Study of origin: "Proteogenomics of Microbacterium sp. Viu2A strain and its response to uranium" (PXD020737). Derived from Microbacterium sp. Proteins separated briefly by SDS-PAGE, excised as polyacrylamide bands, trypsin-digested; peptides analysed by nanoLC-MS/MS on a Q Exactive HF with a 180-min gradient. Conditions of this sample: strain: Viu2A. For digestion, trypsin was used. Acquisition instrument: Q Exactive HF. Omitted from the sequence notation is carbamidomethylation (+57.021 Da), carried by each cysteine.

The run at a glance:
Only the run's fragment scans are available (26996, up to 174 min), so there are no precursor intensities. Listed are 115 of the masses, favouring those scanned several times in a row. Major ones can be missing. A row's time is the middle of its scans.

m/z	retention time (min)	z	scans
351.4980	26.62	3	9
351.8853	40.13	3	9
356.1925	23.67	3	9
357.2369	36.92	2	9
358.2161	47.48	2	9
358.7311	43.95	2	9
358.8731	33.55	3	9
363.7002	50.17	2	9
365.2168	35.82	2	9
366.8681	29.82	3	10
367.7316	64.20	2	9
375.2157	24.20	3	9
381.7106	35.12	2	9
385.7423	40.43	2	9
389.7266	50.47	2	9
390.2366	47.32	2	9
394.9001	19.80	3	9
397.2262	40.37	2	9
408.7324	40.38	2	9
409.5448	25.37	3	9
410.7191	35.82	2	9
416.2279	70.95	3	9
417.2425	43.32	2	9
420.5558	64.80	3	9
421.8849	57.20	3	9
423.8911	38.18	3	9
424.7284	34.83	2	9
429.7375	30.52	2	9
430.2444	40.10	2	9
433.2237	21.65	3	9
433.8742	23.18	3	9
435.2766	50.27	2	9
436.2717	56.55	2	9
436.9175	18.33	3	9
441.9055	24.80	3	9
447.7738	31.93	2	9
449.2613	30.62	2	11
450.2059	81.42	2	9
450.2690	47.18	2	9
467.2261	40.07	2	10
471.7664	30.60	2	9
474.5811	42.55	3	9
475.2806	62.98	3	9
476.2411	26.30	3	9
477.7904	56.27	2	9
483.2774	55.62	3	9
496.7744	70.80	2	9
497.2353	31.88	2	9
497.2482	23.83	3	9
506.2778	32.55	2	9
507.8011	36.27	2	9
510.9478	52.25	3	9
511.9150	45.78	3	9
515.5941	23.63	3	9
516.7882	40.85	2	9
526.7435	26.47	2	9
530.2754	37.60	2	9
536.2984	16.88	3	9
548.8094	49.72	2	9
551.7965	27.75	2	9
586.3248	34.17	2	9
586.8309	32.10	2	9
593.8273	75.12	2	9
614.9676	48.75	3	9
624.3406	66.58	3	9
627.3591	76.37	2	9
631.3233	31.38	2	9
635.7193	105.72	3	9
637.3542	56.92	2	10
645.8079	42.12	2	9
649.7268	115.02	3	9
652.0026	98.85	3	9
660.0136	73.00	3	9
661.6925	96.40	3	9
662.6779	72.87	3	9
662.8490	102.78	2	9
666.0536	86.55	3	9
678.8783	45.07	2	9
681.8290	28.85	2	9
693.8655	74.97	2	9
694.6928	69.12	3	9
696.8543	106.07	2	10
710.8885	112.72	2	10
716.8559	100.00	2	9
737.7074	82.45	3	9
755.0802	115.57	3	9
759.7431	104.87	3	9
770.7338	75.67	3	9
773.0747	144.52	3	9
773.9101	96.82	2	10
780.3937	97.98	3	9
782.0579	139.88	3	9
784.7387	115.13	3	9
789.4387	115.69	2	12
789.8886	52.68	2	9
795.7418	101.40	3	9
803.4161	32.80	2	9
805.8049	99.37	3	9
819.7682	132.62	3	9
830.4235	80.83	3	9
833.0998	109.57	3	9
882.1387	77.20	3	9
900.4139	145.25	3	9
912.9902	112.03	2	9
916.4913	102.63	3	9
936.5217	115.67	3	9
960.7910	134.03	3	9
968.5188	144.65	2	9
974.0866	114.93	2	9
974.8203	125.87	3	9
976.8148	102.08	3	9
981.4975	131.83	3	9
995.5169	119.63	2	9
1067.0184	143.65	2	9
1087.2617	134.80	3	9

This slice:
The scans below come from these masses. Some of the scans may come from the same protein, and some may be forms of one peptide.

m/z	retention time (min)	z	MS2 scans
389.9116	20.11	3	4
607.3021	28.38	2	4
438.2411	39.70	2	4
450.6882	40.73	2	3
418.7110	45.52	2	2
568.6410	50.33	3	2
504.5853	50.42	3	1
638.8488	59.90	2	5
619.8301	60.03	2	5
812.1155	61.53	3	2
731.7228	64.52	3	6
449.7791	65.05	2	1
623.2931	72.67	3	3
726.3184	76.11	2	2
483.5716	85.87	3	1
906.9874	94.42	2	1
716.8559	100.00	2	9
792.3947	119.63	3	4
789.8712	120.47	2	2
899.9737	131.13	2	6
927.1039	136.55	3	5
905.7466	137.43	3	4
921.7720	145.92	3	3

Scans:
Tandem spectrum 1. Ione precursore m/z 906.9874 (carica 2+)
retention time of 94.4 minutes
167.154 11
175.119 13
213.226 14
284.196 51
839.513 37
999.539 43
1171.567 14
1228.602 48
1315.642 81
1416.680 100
Putative IDs: {"IGILTSGGDCPGLNAVIR": 0.90}
From: 6-phosphofructokinase (NMQ05_10515, A0ACD4B289, Microbacterium maritypicum)
What each peak is:
167.154 11 ?
175.119 13 y1
213.226 14 ?
284.196 51 b3
839.513 37 y8
999.539 43 y9
1171.567 14 y11
1228.602 48 y12
1315.642 81 y13
1416.680 100 y14

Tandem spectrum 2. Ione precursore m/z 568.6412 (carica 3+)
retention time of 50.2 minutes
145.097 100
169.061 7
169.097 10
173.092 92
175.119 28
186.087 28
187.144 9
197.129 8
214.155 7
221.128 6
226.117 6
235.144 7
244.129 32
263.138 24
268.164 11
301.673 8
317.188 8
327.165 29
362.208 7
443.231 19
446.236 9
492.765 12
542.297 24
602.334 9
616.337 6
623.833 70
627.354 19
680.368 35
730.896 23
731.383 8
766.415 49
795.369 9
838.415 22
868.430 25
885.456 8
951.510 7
Putative IDs: {"TAATLYVVPADREAAR": 0.99}
From: Aminopeptidase N (pepN, A0AAD4A065, Microbacterium maritypicum)
What each peak is:
145.097 100 a2
169.061 7 ?
169.097 10 internal-PA
173.092 92 b2
175.119 28 y1
186.087 28 ?
187.144 9 ?
197.129 8 internal-VP
214.155 7 ?
221.128 6 ?
226.117 6 b3-H2O
235.144 7 internal-YV-CO
244.129 32 b3
263.138 24 internal-YV
268.164 11 internal-VPA
301.673 8 y5++
317.188 8 ?
327.165 29 b4-H2O
362.208 7 internal-YVV
443.231 19 y8++
446.236 9 y4
492.765 12 y9++
542.297 24 y10++
602.334 9 y5
616.337 6 ?
623.833 70 y11++
627.354 19 ?
680.368 35 y12++
730.896 23 y13++
731.383 8 ?
766.415 49 y14++
795.369 9 ?
838.415 22 ?
868.430 25 y8-NH3
885.456 8 y8
951.510 7 ?

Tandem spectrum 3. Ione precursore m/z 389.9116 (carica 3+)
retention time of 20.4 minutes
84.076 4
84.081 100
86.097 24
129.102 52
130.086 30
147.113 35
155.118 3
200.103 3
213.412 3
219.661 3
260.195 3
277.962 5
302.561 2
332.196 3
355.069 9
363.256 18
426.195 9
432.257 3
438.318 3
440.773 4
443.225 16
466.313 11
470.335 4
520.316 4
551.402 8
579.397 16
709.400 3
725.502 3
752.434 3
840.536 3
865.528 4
Putative IDs: {"KAQDVRPIIK": 0.99}
From: 50S ribosomal protein L33 (rpmG, A0ACD4B5S9, Microbacterium maritypicum)
What each peak is:
84.076 4 ?
84.081 100 Imm-K-NH3
86.097 24 Imm-L/I
129.102 52 y1-H2O
130.086 30 y1-NH3
147.113 35 y1
155.118 3 ?
200.103 3 ?
213.412 3 ?
219.661 3 ?
260.195 3 y2
277.962 5 ?
302.561 2 ?
332.196 3 ?
355.069 9 ?
363.256 18 y6++
426.195 9 b4-NH3
432.257 3 ?
438.318 3 ?
440.773 4 ?
443.225 16 b4
466.313 11 internal-VRPI
470.335 4 y4
520.316 4 y9++
551.402 8 ?
579.397 16 ?
709.400 3 ?
725.502 3 y6
752.434 3 ?
840.536 3 y7
865.528 4 ?

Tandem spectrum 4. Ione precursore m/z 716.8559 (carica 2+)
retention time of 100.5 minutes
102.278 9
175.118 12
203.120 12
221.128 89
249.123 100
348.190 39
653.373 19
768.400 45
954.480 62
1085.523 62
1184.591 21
Putative IDs: {"TFVMWDIIHDR": 0.70, "TFVMWDLIHDR": 0.25}
From: Uncharacterized protein (MLI01_26230, A0A4Y4B7H5, Microbacterium maritypicum)
What each peak is, assuming the first:
102.278 9 ?
175.118 12 y1
203.120 12 ?
221.128 89 a2
249.123 100 b2
348.190 39 b3
653.373 19 y5
768.400 45 y6
954.480 62 y7
1085.523 62 y8
1184.591 21 y9

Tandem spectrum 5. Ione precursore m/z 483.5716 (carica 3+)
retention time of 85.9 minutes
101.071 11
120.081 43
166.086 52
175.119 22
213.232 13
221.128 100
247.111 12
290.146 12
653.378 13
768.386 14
Putative IDs: {"TFVM(+15.99)WDIIHDR": 0.65, "TFVM(+15.99)WDLIHDR": 0.25}
From: Uncharacterized protein (MLI01_26230, A0A4Y4B7H5, Microbacterium maritypicum)
What each peak is, assuming the first:
101.071 11 ?
120.081 43 Imm-F
166.086 52 ?
175.119 22 y1
213.232 13 ?
221.128 100 a2
247.111 12 internal-VM(+15.99)
290.146 12 y2
653.378 13 y5
768.386 14 y6

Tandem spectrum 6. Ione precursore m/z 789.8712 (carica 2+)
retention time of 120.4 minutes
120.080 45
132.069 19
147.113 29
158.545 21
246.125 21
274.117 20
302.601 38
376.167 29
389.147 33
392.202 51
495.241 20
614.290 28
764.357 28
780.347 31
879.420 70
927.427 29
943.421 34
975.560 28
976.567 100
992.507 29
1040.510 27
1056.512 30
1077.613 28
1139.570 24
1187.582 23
Putative IDs: {"M(+15.99)PFFLYSLEEMR": 0.80, "MPFFLYSLEEM(+15.99)R": 0.05}
From: Uncharacterized protein (MLI01_26230, A0A4Y4B7H5, Microbacterium maritypicum)
What each peak is, assuming the first:
120.080 45 Imm-F
132.069 19 ?
147.113 29 ?
158.545 21 ?
246.125 21 ?
274.117 20 ?
302.601 38 ?
376.167 29 ?
389.147 33 ?
392.202 51 ?
495.241 20 ?
614.290 28 ?
764.357 28 y6
780.347 31 ?
879.420 70 ?
927.427 29 y7
943.421 34 ?
975.560 28 ?
976.567 100 ?
992.507 29 ?
1040.510 27 y8
1056.512 30 ?
1077.613 28 ?
1139.570 24 ?
1187.582 23 y9

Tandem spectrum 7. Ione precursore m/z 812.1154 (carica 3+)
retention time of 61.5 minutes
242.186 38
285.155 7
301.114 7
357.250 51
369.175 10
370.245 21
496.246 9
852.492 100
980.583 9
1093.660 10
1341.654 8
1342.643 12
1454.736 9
Putative IDs: {"LKQGDIVESGAGADIKPGNNLPLK": 0.90}
From: 50S ribosomal protein L2 (rplB, A0ACD4B3S3, Microbacterium maritypicum)
What each peak is:
242.186 38 b2
285.155 7 ?
301.114 7 internal-QGD
357.250 51 y3
369.175 10 ?
370.245 21 b3
496.246 9 internal-PGNNL
852.492 100 y8
980.583 9 y9
1093.660 10 y10
1341.654 8 b14
1342.643 12 ?
1454.736 9 b15

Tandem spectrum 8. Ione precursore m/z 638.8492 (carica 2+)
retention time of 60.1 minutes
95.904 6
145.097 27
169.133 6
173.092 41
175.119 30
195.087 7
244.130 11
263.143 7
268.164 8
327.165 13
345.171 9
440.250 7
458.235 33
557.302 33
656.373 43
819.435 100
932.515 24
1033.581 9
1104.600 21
Relative to scan 2, this peptide measures about 427.22 Da lighter. Shared peaks include scan 2's b2, b3 and y1. Shifted by that mass: that scan's y8 to 458.235 (y4 here).
Putative IDs: {"TAATLYVVPADR": 0.99}
From: Aminopeptidase N (pepN, A0AAD4A065, Microbacterium maritypicum)
What each peak is:
95.904 6 ?
145.097 27 a2
169.133 6 ?
173.092 41 b2
175.119 30 y1
195.087 7 ?
244.130 11 b3
263.143 7 ?
268.164 8 internal-VPA
327.165 13 b4-H2O
345.171 9 b4
440.250 7 b5-H2O
458.235 33 y4
557.302 33 y5
656.373 43 y6
819.435 100 y7
932.515 24 y8
1033.581 9 ?
1104.600 21 y10

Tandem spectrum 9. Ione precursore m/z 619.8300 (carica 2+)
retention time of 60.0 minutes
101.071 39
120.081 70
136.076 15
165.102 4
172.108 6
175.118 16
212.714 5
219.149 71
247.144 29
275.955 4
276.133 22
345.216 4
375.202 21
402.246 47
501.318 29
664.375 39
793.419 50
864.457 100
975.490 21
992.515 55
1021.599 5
Putative IDs: {"VFQAEYVGAVR": 0.99}
From: Aspartate--tRNA ligase (aspS, A0ACD4B8C9, Microbacterium maritypicum)
What each peak is:
101.071 39 Imm-Q
120.081 70 Imm-F
136.076 15 Imm-Y
165.102 4 ?
172.108 6 ?
175.118 16 y1
212.714 5 ?
219.149 71 a2
247.144 29 b2
275.955 4 ?
276.133 22 internal-FQ
345.216 4 ?
375.202 21 b3
402.246 47 y4
501.318 29 y5
664.375 39 y6
793.419 50 y7
864.457 100 y8
975.490 21 y9-NH3
992.515 55 y9
1021.599 5 ?

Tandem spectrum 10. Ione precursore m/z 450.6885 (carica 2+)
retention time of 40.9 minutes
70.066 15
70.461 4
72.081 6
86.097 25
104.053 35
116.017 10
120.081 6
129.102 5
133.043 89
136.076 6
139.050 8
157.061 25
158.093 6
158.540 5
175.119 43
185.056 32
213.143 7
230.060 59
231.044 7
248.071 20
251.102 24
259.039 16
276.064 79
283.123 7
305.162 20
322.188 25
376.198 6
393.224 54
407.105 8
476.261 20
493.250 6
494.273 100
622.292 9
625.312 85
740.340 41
Putative IDs: {"CDMTAFR": 0.99}
From: Uncharacterized protein (MLI01_26230, A0A4Y4B7H5, Microbacterium maritypicum)
What each peak is:
70.066 15 ?
70.461 4 ?
72.081 6 ?
86.097 25 ?
104.053 35 Imm-M
116.017 10 ?
120.081 6 Imm-F
129.102 5 ?
133.043 89 a1
136.076 6 ?
139.050 8 ?
157.061 25 ?
158.093 6 y1-NH3
158.540 5 ?
175.119 43 y1
185.056 32 ?
213.143 7 ?
230.060 59 ?
231.044 7 ?
248.071 20 a2
251.102 24 ?
259.039 16 ?
276.064 79 b2
283.123 7 ?
305.162 20 y2-NH3
322.188 25 y2
376.198 6 y3-NH3
393.224 54 y3
407.105 8 b3
476.261 20 y4-H2O
493.250 6 ?
494.273 100 y4
622.292 9 ?
625.312 85 y5
740.340 41 y6

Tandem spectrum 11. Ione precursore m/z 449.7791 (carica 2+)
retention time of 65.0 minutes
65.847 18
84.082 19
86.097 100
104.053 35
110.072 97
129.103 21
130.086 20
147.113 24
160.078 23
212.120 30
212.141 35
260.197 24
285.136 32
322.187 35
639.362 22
Putative IDs: {"HFIAGLLK": 0.90}
From: Type I glutamate--ammonia ligase (glnA, A0ACD4BAU1, Microbacterium maritypicum)
What each peak is:
65.847 18 ?
84.082 19 Imm-K-NH3
86.097 100 Imm-L/I
104.053 35 ?
110.072 97 Imm-H
129.103 21 y1-H2O
130.086 20 y1-NH3
147.113 24 y1
160.078 23 ?
212.120 30 ?
212.141 35 ?
260.197 24 y2
285.136 32 b2
322.187 35 ?
639.362 22 b6

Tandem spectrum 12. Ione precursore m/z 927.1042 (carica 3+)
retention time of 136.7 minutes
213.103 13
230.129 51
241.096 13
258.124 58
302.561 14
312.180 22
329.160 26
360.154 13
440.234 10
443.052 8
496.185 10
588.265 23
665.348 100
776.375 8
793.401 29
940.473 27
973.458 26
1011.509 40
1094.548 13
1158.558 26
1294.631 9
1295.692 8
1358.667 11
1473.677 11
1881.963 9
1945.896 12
Putative IDs: {"WAASDFGVPDFLDSLM(+15.99)AFQPQQHR": 0.99}
From: Uncharacterized protein (MLI01_26230, A0A4Y4B7H5, Microbacterium maritypicum)
What each peak is:
213.103 13 ?
230.129 51 a2
241.096 13 ?
258.124 58 b2
302.561 14 ?
312.180 22 y2
329.160 26 b3
360.154 13 internal-PDF
440.234 10 y3
443.052 8 ?
496.185 10 ?
588.265 23 internal-PDFLD
665.348 100 y5
776.375 8 y6-NH3
793.401 29 y6
940.473 27 y7
973.458 26 y16++
1011.509 40 y8
1094.548 13 y9-CH4SO
1158.558 26 y9
1294.631 9 ?
1295.692 8 ?
1358.667 11 y11
1473.677 11 y12
1881.963 9 ?
1945.896 12 y16

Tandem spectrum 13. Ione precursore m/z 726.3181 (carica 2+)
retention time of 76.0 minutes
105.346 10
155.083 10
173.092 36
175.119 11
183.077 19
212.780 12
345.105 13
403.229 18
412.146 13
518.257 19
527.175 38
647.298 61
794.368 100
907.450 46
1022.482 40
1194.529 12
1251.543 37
Putative IDs: {"EAGGDDLFEDVER": 0.99}
From: Phosphoenolpyruvate carboxylase (ppc, A0A4Y4BB56, Microbacterium maritypicum)
What each peak is:
105.346 10 ?
155.083 10 ?
173.092 36 a2
175.119 11 y1
183.077 19 b2-H2O
212.780 12 ?
345.105 13 internal-GGDD
403.229 18 y3
412.146 13 b5-H2O
518.257 19 y4
527.175 38 b6-H2O
647.298 61 y5
794.368 100 y6
907.450 46 y7
1022.482 40 y8
1194.529 12 y10
1251.543 37 y11

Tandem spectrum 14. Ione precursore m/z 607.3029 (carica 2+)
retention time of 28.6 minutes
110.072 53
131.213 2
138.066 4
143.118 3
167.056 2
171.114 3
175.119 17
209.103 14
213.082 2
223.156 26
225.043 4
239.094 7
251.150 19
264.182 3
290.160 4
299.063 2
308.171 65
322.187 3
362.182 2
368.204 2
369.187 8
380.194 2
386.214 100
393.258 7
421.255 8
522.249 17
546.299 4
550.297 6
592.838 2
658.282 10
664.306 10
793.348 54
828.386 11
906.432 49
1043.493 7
Putative IDs: {"VAHIEYDPNR": 0.99}
From: 50S ribosomal protein L2 (rplB, A0ACD4B3S3, Microbacterium maritypicum)
What each peak is:
110.072 53 Imm-H
131.213 2 ?
138.066 4 ?
143.118 3 a2
167.056 2 ?
171.114 3 b2
175.119 17 y1
209.103 14 internal-AH
213.082 2 ?
223.156 26 internal-HI-CO
225.043 4 ?
239.094 7 ?
251.150 19 internal-HI
264.182 3 ?
290.160 4 b3-H2O
299.063 2 ?
308.171 65 b3
322.187 3 internal-AHI
362.182 2 internal-HIE-H2O
368.204 2 y3-H2O
369.187 8 y3-NH3
380.194 2 internal-HIE
386.214 100 y3
393.258 7 a4
421.255 8 b4
522.249 17 y8++
546.299 4 ?
550.297 6 b5
592.838 2 ?
658.282 10 ?
664.306 10 y5
793.348 54 y6
828.386 11 b7
906.432 49 y7
1043.493 7 y8

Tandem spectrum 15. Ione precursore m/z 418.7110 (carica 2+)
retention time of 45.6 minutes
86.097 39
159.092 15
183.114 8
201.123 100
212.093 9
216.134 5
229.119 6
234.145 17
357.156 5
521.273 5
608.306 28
Putative IDs: {"DLSTWSK": 0.98}
From: Aminopeptidase N (pepN, A0AAD4A065, Microbacterium maritypicum)
What each peak is:
86.097 39 Imm-L/I
159.092 15 Imm-W
183.114 8 ?
201.123 100 a2
212.093 9 ?
216.134 5 y2-H2O
229.119 6 b2
234.145 17 y2
357.156 5 ?
521.273 5 y4
608.306 28 y5

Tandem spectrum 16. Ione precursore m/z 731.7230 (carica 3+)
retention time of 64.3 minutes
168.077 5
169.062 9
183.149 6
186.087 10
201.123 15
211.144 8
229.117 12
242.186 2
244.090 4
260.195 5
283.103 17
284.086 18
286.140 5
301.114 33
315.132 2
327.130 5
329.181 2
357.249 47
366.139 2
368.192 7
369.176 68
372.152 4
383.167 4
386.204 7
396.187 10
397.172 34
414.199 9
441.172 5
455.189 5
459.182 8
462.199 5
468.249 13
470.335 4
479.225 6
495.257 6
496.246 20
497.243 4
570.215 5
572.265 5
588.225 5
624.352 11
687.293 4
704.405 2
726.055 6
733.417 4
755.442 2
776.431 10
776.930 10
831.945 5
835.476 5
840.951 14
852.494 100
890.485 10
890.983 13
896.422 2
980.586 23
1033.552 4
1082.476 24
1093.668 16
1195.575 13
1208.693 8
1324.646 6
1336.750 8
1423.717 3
Relative to scan 7, this peptide measures about 241.18 Da lighter. Shared peaks include scan 7's y3, y8, y9 and y10.
Putative IDs: {"QGDIVESGAGADIKPGNNLPLK": 0.99}
From: 50S ribosomal protein L2 (rplB, A0ACD4B3S3, Microbacterium maritypicum)
What each peak is:
168.077 5 b2-H2O
169.062 9 b2-NH3
183.149 6 internal-LP-CO
186.087 10 b2
201.123 15 internal-DI-CO
211.144 8 internal-LP
229.117 12 internal-DI
242.186 2 y2-H2O
244.090 4 internal-GAD
260.195 5 y2
283.103 17 b3-H2O
284.086 18 b3-NH3
286.140 5 internal-GDI
301.114 33 b3
315.132 2 internal-AGAD
327.130 5 ?
329.181 2 ?
357.249 47 y3
366.139 2 ?
368.192 7 ?
369.176 68 ?
372.152 4 ?
383.167 4 internal-PGNN
386.204 7 a4
396.187 10 b4-H2O
397.172 34 b4-NH3
414.199 9 b4
441.172 5 ?
455.189 5 ?
459.182 8 ?
462.199 5 ?
468.249 13 ?
470.335 4 y4
479.225 6 ?
495.257 6 b5-H2O
496.246 20 b5-NH3
497.243 4 ?
570.215 5 ?
572.265 5 ?
588.225 5 ?
624.352 11 ?
687.293 4 ?
704.405 2 y14++
726.055 6 precursor-NH3+++
733.417 4 ?
755.442 2 y7
776.431 10 y16++
776.930 10 y16++ isotope
831.945 5 y17-H2O++
835.476 5 y8-NH3
840.951 14 y17++
852.494 100 y8
890.485 10 y18++
890.983 13 y18++ isotope
896.422 2 b10-H2O
980.586 23 y9
1033.552 4 ?
1082.476 24 b12-H2O
1093.668 16 y10
1195.575 13 b13-H2O
1208.693 8 y11
1324.646 6 b14-NH3
1336.750 8 y13
1423.717 3 ?

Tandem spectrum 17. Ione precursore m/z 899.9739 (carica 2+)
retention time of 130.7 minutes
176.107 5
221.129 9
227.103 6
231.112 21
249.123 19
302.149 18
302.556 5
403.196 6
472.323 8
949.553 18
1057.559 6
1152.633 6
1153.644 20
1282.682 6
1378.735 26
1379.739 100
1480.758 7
Putative IDs: {"FTATPEGFTFIDLIAR": 0.90}
From: Aminopeptidase N (pepN, A0AAD4A065, Microbacterium maritypicum)
What each peak is:
176.107 5 ?
221.129 9 a2
227.103 6 ?
231.112 21 b2-H2O
249.123 19 b2
302.149 18 b3-H2O
302.556 5 ?
403.196 6 b4-H2O
472.323 8 y4
949.553 18 ?
1057.559 6 ?
1152.633 6 y10
1153.644 20 ?
1282.682 6 ?
1378.735 26 y12
1379.739 100 ?
1480.758 7 ?

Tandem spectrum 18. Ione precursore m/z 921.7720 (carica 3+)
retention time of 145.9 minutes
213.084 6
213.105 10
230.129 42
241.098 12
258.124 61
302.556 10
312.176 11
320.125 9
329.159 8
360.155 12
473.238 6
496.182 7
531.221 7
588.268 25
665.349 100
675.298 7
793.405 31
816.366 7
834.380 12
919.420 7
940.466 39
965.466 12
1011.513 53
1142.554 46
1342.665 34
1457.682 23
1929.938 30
Against scan 12, the neutral mass is about 16.00 Da lighter. The peaks in common include scan 12's b2, b3, y2, y5, y6, y7 and y8. Shifted by that mass, divided by the ion's charge: that scan's y9 to 1142.554, y11 to 1342.665, y12 to 1457.682, y16 to 1929.938, y16++ to 965.466.
Putative IDs: {"WAASDFGVPDFLDSLMAFQPQQHR": 0.99}
From: Uncharacterized protein (MLI01_26230, A0A4Y4B7H5, Microbacterium maritypicum)
What each peak is:
213.084 6 ?
213.105 10 ?
230.129 42 a2
241.098 12 ?
258.124 61 b2
302.556 10 ?
312.176 11 y2
320.125 9 internal-DFG
329.159 8 b3
360.155 12 internal-PDF
473.238 6 internal-PDFL
496.182 7 ?
531.221 7 b5
588.268 25 internal-PDFLD
665.349 100 y5
675.298 7 internal-PDFLDS
793.405 31 y6
816.366 7 b8-H2O
834.380 12 b8
919.420 7 ?
940.466 39 y7
965.466 12 y16++
1011.513 53 y8
1142.554 46 y9
1342.665 34 y11
1457.682 23 y12
1929.938 30 y16

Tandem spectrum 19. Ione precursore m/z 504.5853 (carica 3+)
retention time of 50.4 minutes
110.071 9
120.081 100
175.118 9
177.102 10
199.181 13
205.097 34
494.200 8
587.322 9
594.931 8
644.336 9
Putative IDs: {"FGAPPHGGIALGM(+15.99)DR": 0.60, "something else": 0.40}
From: Aspartate--tRNA ligase (aspS, A0ACD4B8C9, Microbacterium maritypicum), if the peptide is right
What each peak is:
110.071 9 Imm-H
120.081 100 Imm-F
175.118 9 y1
177.102 10 a2
199.181 13 ?
205.097 34 b2
494.200 8 y4
587.322 9 ?
594.931 8 ?
644.336 9 ?

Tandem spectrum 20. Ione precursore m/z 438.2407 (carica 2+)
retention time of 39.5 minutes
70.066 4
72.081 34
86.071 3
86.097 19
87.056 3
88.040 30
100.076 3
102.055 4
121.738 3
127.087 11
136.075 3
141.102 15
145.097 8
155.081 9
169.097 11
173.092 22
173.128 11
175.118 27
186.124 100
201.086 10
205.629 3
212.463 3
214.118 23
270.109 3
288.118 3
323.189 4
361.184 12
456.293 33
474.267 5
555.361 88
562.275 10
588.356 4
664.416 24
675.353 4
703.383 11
Putative IDs: unknown

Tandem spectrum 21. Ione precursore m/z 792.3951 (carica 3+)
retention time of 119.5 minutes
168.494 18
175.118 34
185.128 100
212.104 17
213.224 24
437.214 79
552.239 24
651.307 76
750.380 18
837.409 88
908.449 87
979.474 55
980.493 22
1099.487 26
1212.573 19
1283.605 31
Putative IDs: {"ALAPAFPHDAEYLAASVVDFDR": 0.90}
From: Uncharacterized protein (MLI01_26230, A0A4Y4B7H5, Microbacterium maritypicum)
What each peak is:
168.494 18 ?
175.118 34 y1
185.128 100 b2
212.104 17 ?
213.224 24 ?
437.214 79 y3
552.239 24 y4
651.307 76 y5
750.380 18 y6
837.409 88 y7
908.449 87 y8
979.474 55 y9
980.493 22 ?
1099.487 26 ?
1212.573 19 ?
1283.605 31 b12

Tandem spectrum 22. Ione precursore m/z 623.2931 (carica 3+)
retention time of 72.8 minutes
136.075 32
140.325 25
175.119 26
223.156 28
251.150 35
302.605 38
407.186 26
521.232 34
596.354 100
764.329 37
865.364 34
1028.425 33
Putative IDs: {"HLVVFPM(+15.99)YTQN(+0.98)GSSDR": 0.85, "HLVVFPM(+15.99)YTQ(+0.98)NGSSDR": 0.05}
From: Uncharacterized protein (MLI01_26230, A0A4Y4B7H5, Microbacterium maritypicum)
What each peak is, assuming the first:
136.075 32 Imm-Y
140.325 25 ?
175.119 26 y1
223.156 28 a2
251.150 35 b2
302.605 38 ?
407.186 26 ?
521.232 34 y5
596.354 100 b5
764.329 37 ?
865.364 34 y8
1028.425 33 y9

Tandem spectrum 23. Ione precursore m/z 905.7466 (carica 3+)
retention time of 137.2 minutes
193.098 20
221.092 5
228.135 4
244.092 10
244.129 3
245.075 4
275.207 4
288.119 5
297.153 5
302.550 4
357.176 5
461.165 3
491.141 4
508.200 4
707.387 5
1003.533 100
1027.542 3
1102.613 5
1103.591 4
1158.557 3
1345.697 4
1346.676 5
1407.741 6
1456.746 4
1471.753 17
Putative IDs: {"GYTDAVMDDEFPLSM(+15.99)FFETLDKK": 0.60, "something else": 0.40}
From: Uncharacterized protein (MLI01_26230, A0A4Y4B7H5, Microbacterium maritypicum), if the peptide is right
What each peak is:
193.098 20 a2
221.092 5 b2
228.135 4 ?
244.092 10 ?
244.129 3 ?
245.075 4 ?
275.207 4 y2
288.119 5 internal-TDA
297.153 5 ?
302.550 4 ?
357.176 5 ?
461.165 3 ?
491.141 4 internal-MDDE
508.200 4 b5
707.387 5 ?
1003.533 100 ?
1027.542 3 y8
1102.613 5 ?
1103.591 4 ?
1158.557 3 ?
1345.697 4 ?
1346.676 5 ?
1407.741 6 y12-CH4SO
1456.746 4 ?
1471.753 17 y12

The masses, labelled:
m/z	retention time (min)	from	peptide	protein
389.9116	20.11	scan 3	KAQDVRPIIK	rpmG
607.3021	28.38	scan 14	VAHIEYDPNR	rplB
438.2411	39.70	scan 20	unknown	-
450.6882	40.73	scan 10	CDMTAFR	Uncharacterized protein (A0A4Y4B7H5)
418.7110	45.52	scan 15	DLSTWSK	pepN
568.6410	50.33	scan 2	TAATLYVVPADREAAR	pepN
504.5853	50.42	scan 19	FGAPPHGGIALGM(+15.99)DR (uncertain)	aspS, if the peptide is right
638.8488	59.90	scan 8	TAATLYVVPADR	pepN
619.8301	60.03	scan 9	VFQAEYVGAVR	aspS
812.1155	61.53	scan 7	LKQGDIVESGAGADIKPGNNLPLK	rplB
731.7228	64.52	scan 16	QGDIVESGAGADIKPGNNLPLK	rplB
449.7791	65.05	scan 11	HFIAGLLK	glnA
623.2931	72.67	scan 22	HLVVFPM(+15.99)YTQN(+0.98)GSSDR (site uncertain)	Uncharacterized protein (A0A4Y4B7H5)
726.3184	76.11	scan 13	EAGGDDLFEDVER	ppc
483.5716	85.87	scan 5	TFVM(+15.99)WDIIHDR (I or L uncertain)	Uncharacterized protein (A0A4Y4B7H5)
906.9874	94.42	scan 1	IGILTSGGDCPGLNAVIR	6-phosphofructokinase (A0ACD4B289)
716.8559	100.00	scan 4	TFVMWDIIHDR (I or L uncertain)	Uncharacterized protein (A0A4Y4B7H5)
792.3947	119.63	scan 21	ALAPAFPHDAEYLAASVVDFDR	Uncharacterized protein (A0A4Y4B7H5)
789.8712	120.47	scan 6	M(+15.99)PFFLYSLEEMR (site uncertain)	Uncharacterized protein (A0A4Y4B7H5)
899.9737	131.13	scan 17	FTATPEGFTFIDLIAR	pepN
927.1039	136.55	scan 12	WAASDFGVPDFLDSLM(+15.99)AFQPQQHR	Uncharacterized protein (A0A4Y4B7H5)
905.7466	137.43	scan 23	GYTDAVMDDEFPLSM(+15.99)FFETLDKK (uncertain)	Uncharacterized protein (A0A4Y4B7H5), if the peptide is right
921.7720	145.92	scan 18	WAASDFGVPDFLDSLMAFQPQQHR	Uncharacterized protein (A0A4Y4B7H5)

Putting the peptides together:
- Scans 2, 8, 15 and 17: 4 peptides of Aminopeptidase N (pepN, A0AAD4A065, Microbacterium maritypicum). These scans cover residues 44-59, 438-444 and 611-626 of its 850 residues.
- Scans 4, 5, 6, 10, 12, 18, 21 and 22: 6 peptides of Uncharacterized protein (MLI01_26230, A0A4Y4B7H5, Microbacterium maritypicum). These scans cover residues 75-120, 126-141, 247-257 and 275-293 of its 479 residues. Scan 23 may belong here too.
- Scans 7, 14 and 16: 3 peptides of 50S ribosomal protein L2 (rplB, A0ACD4B3S3, Microbacterium maritypicum). These scans cover residues 79-88 and 111-134 of its 279 residues.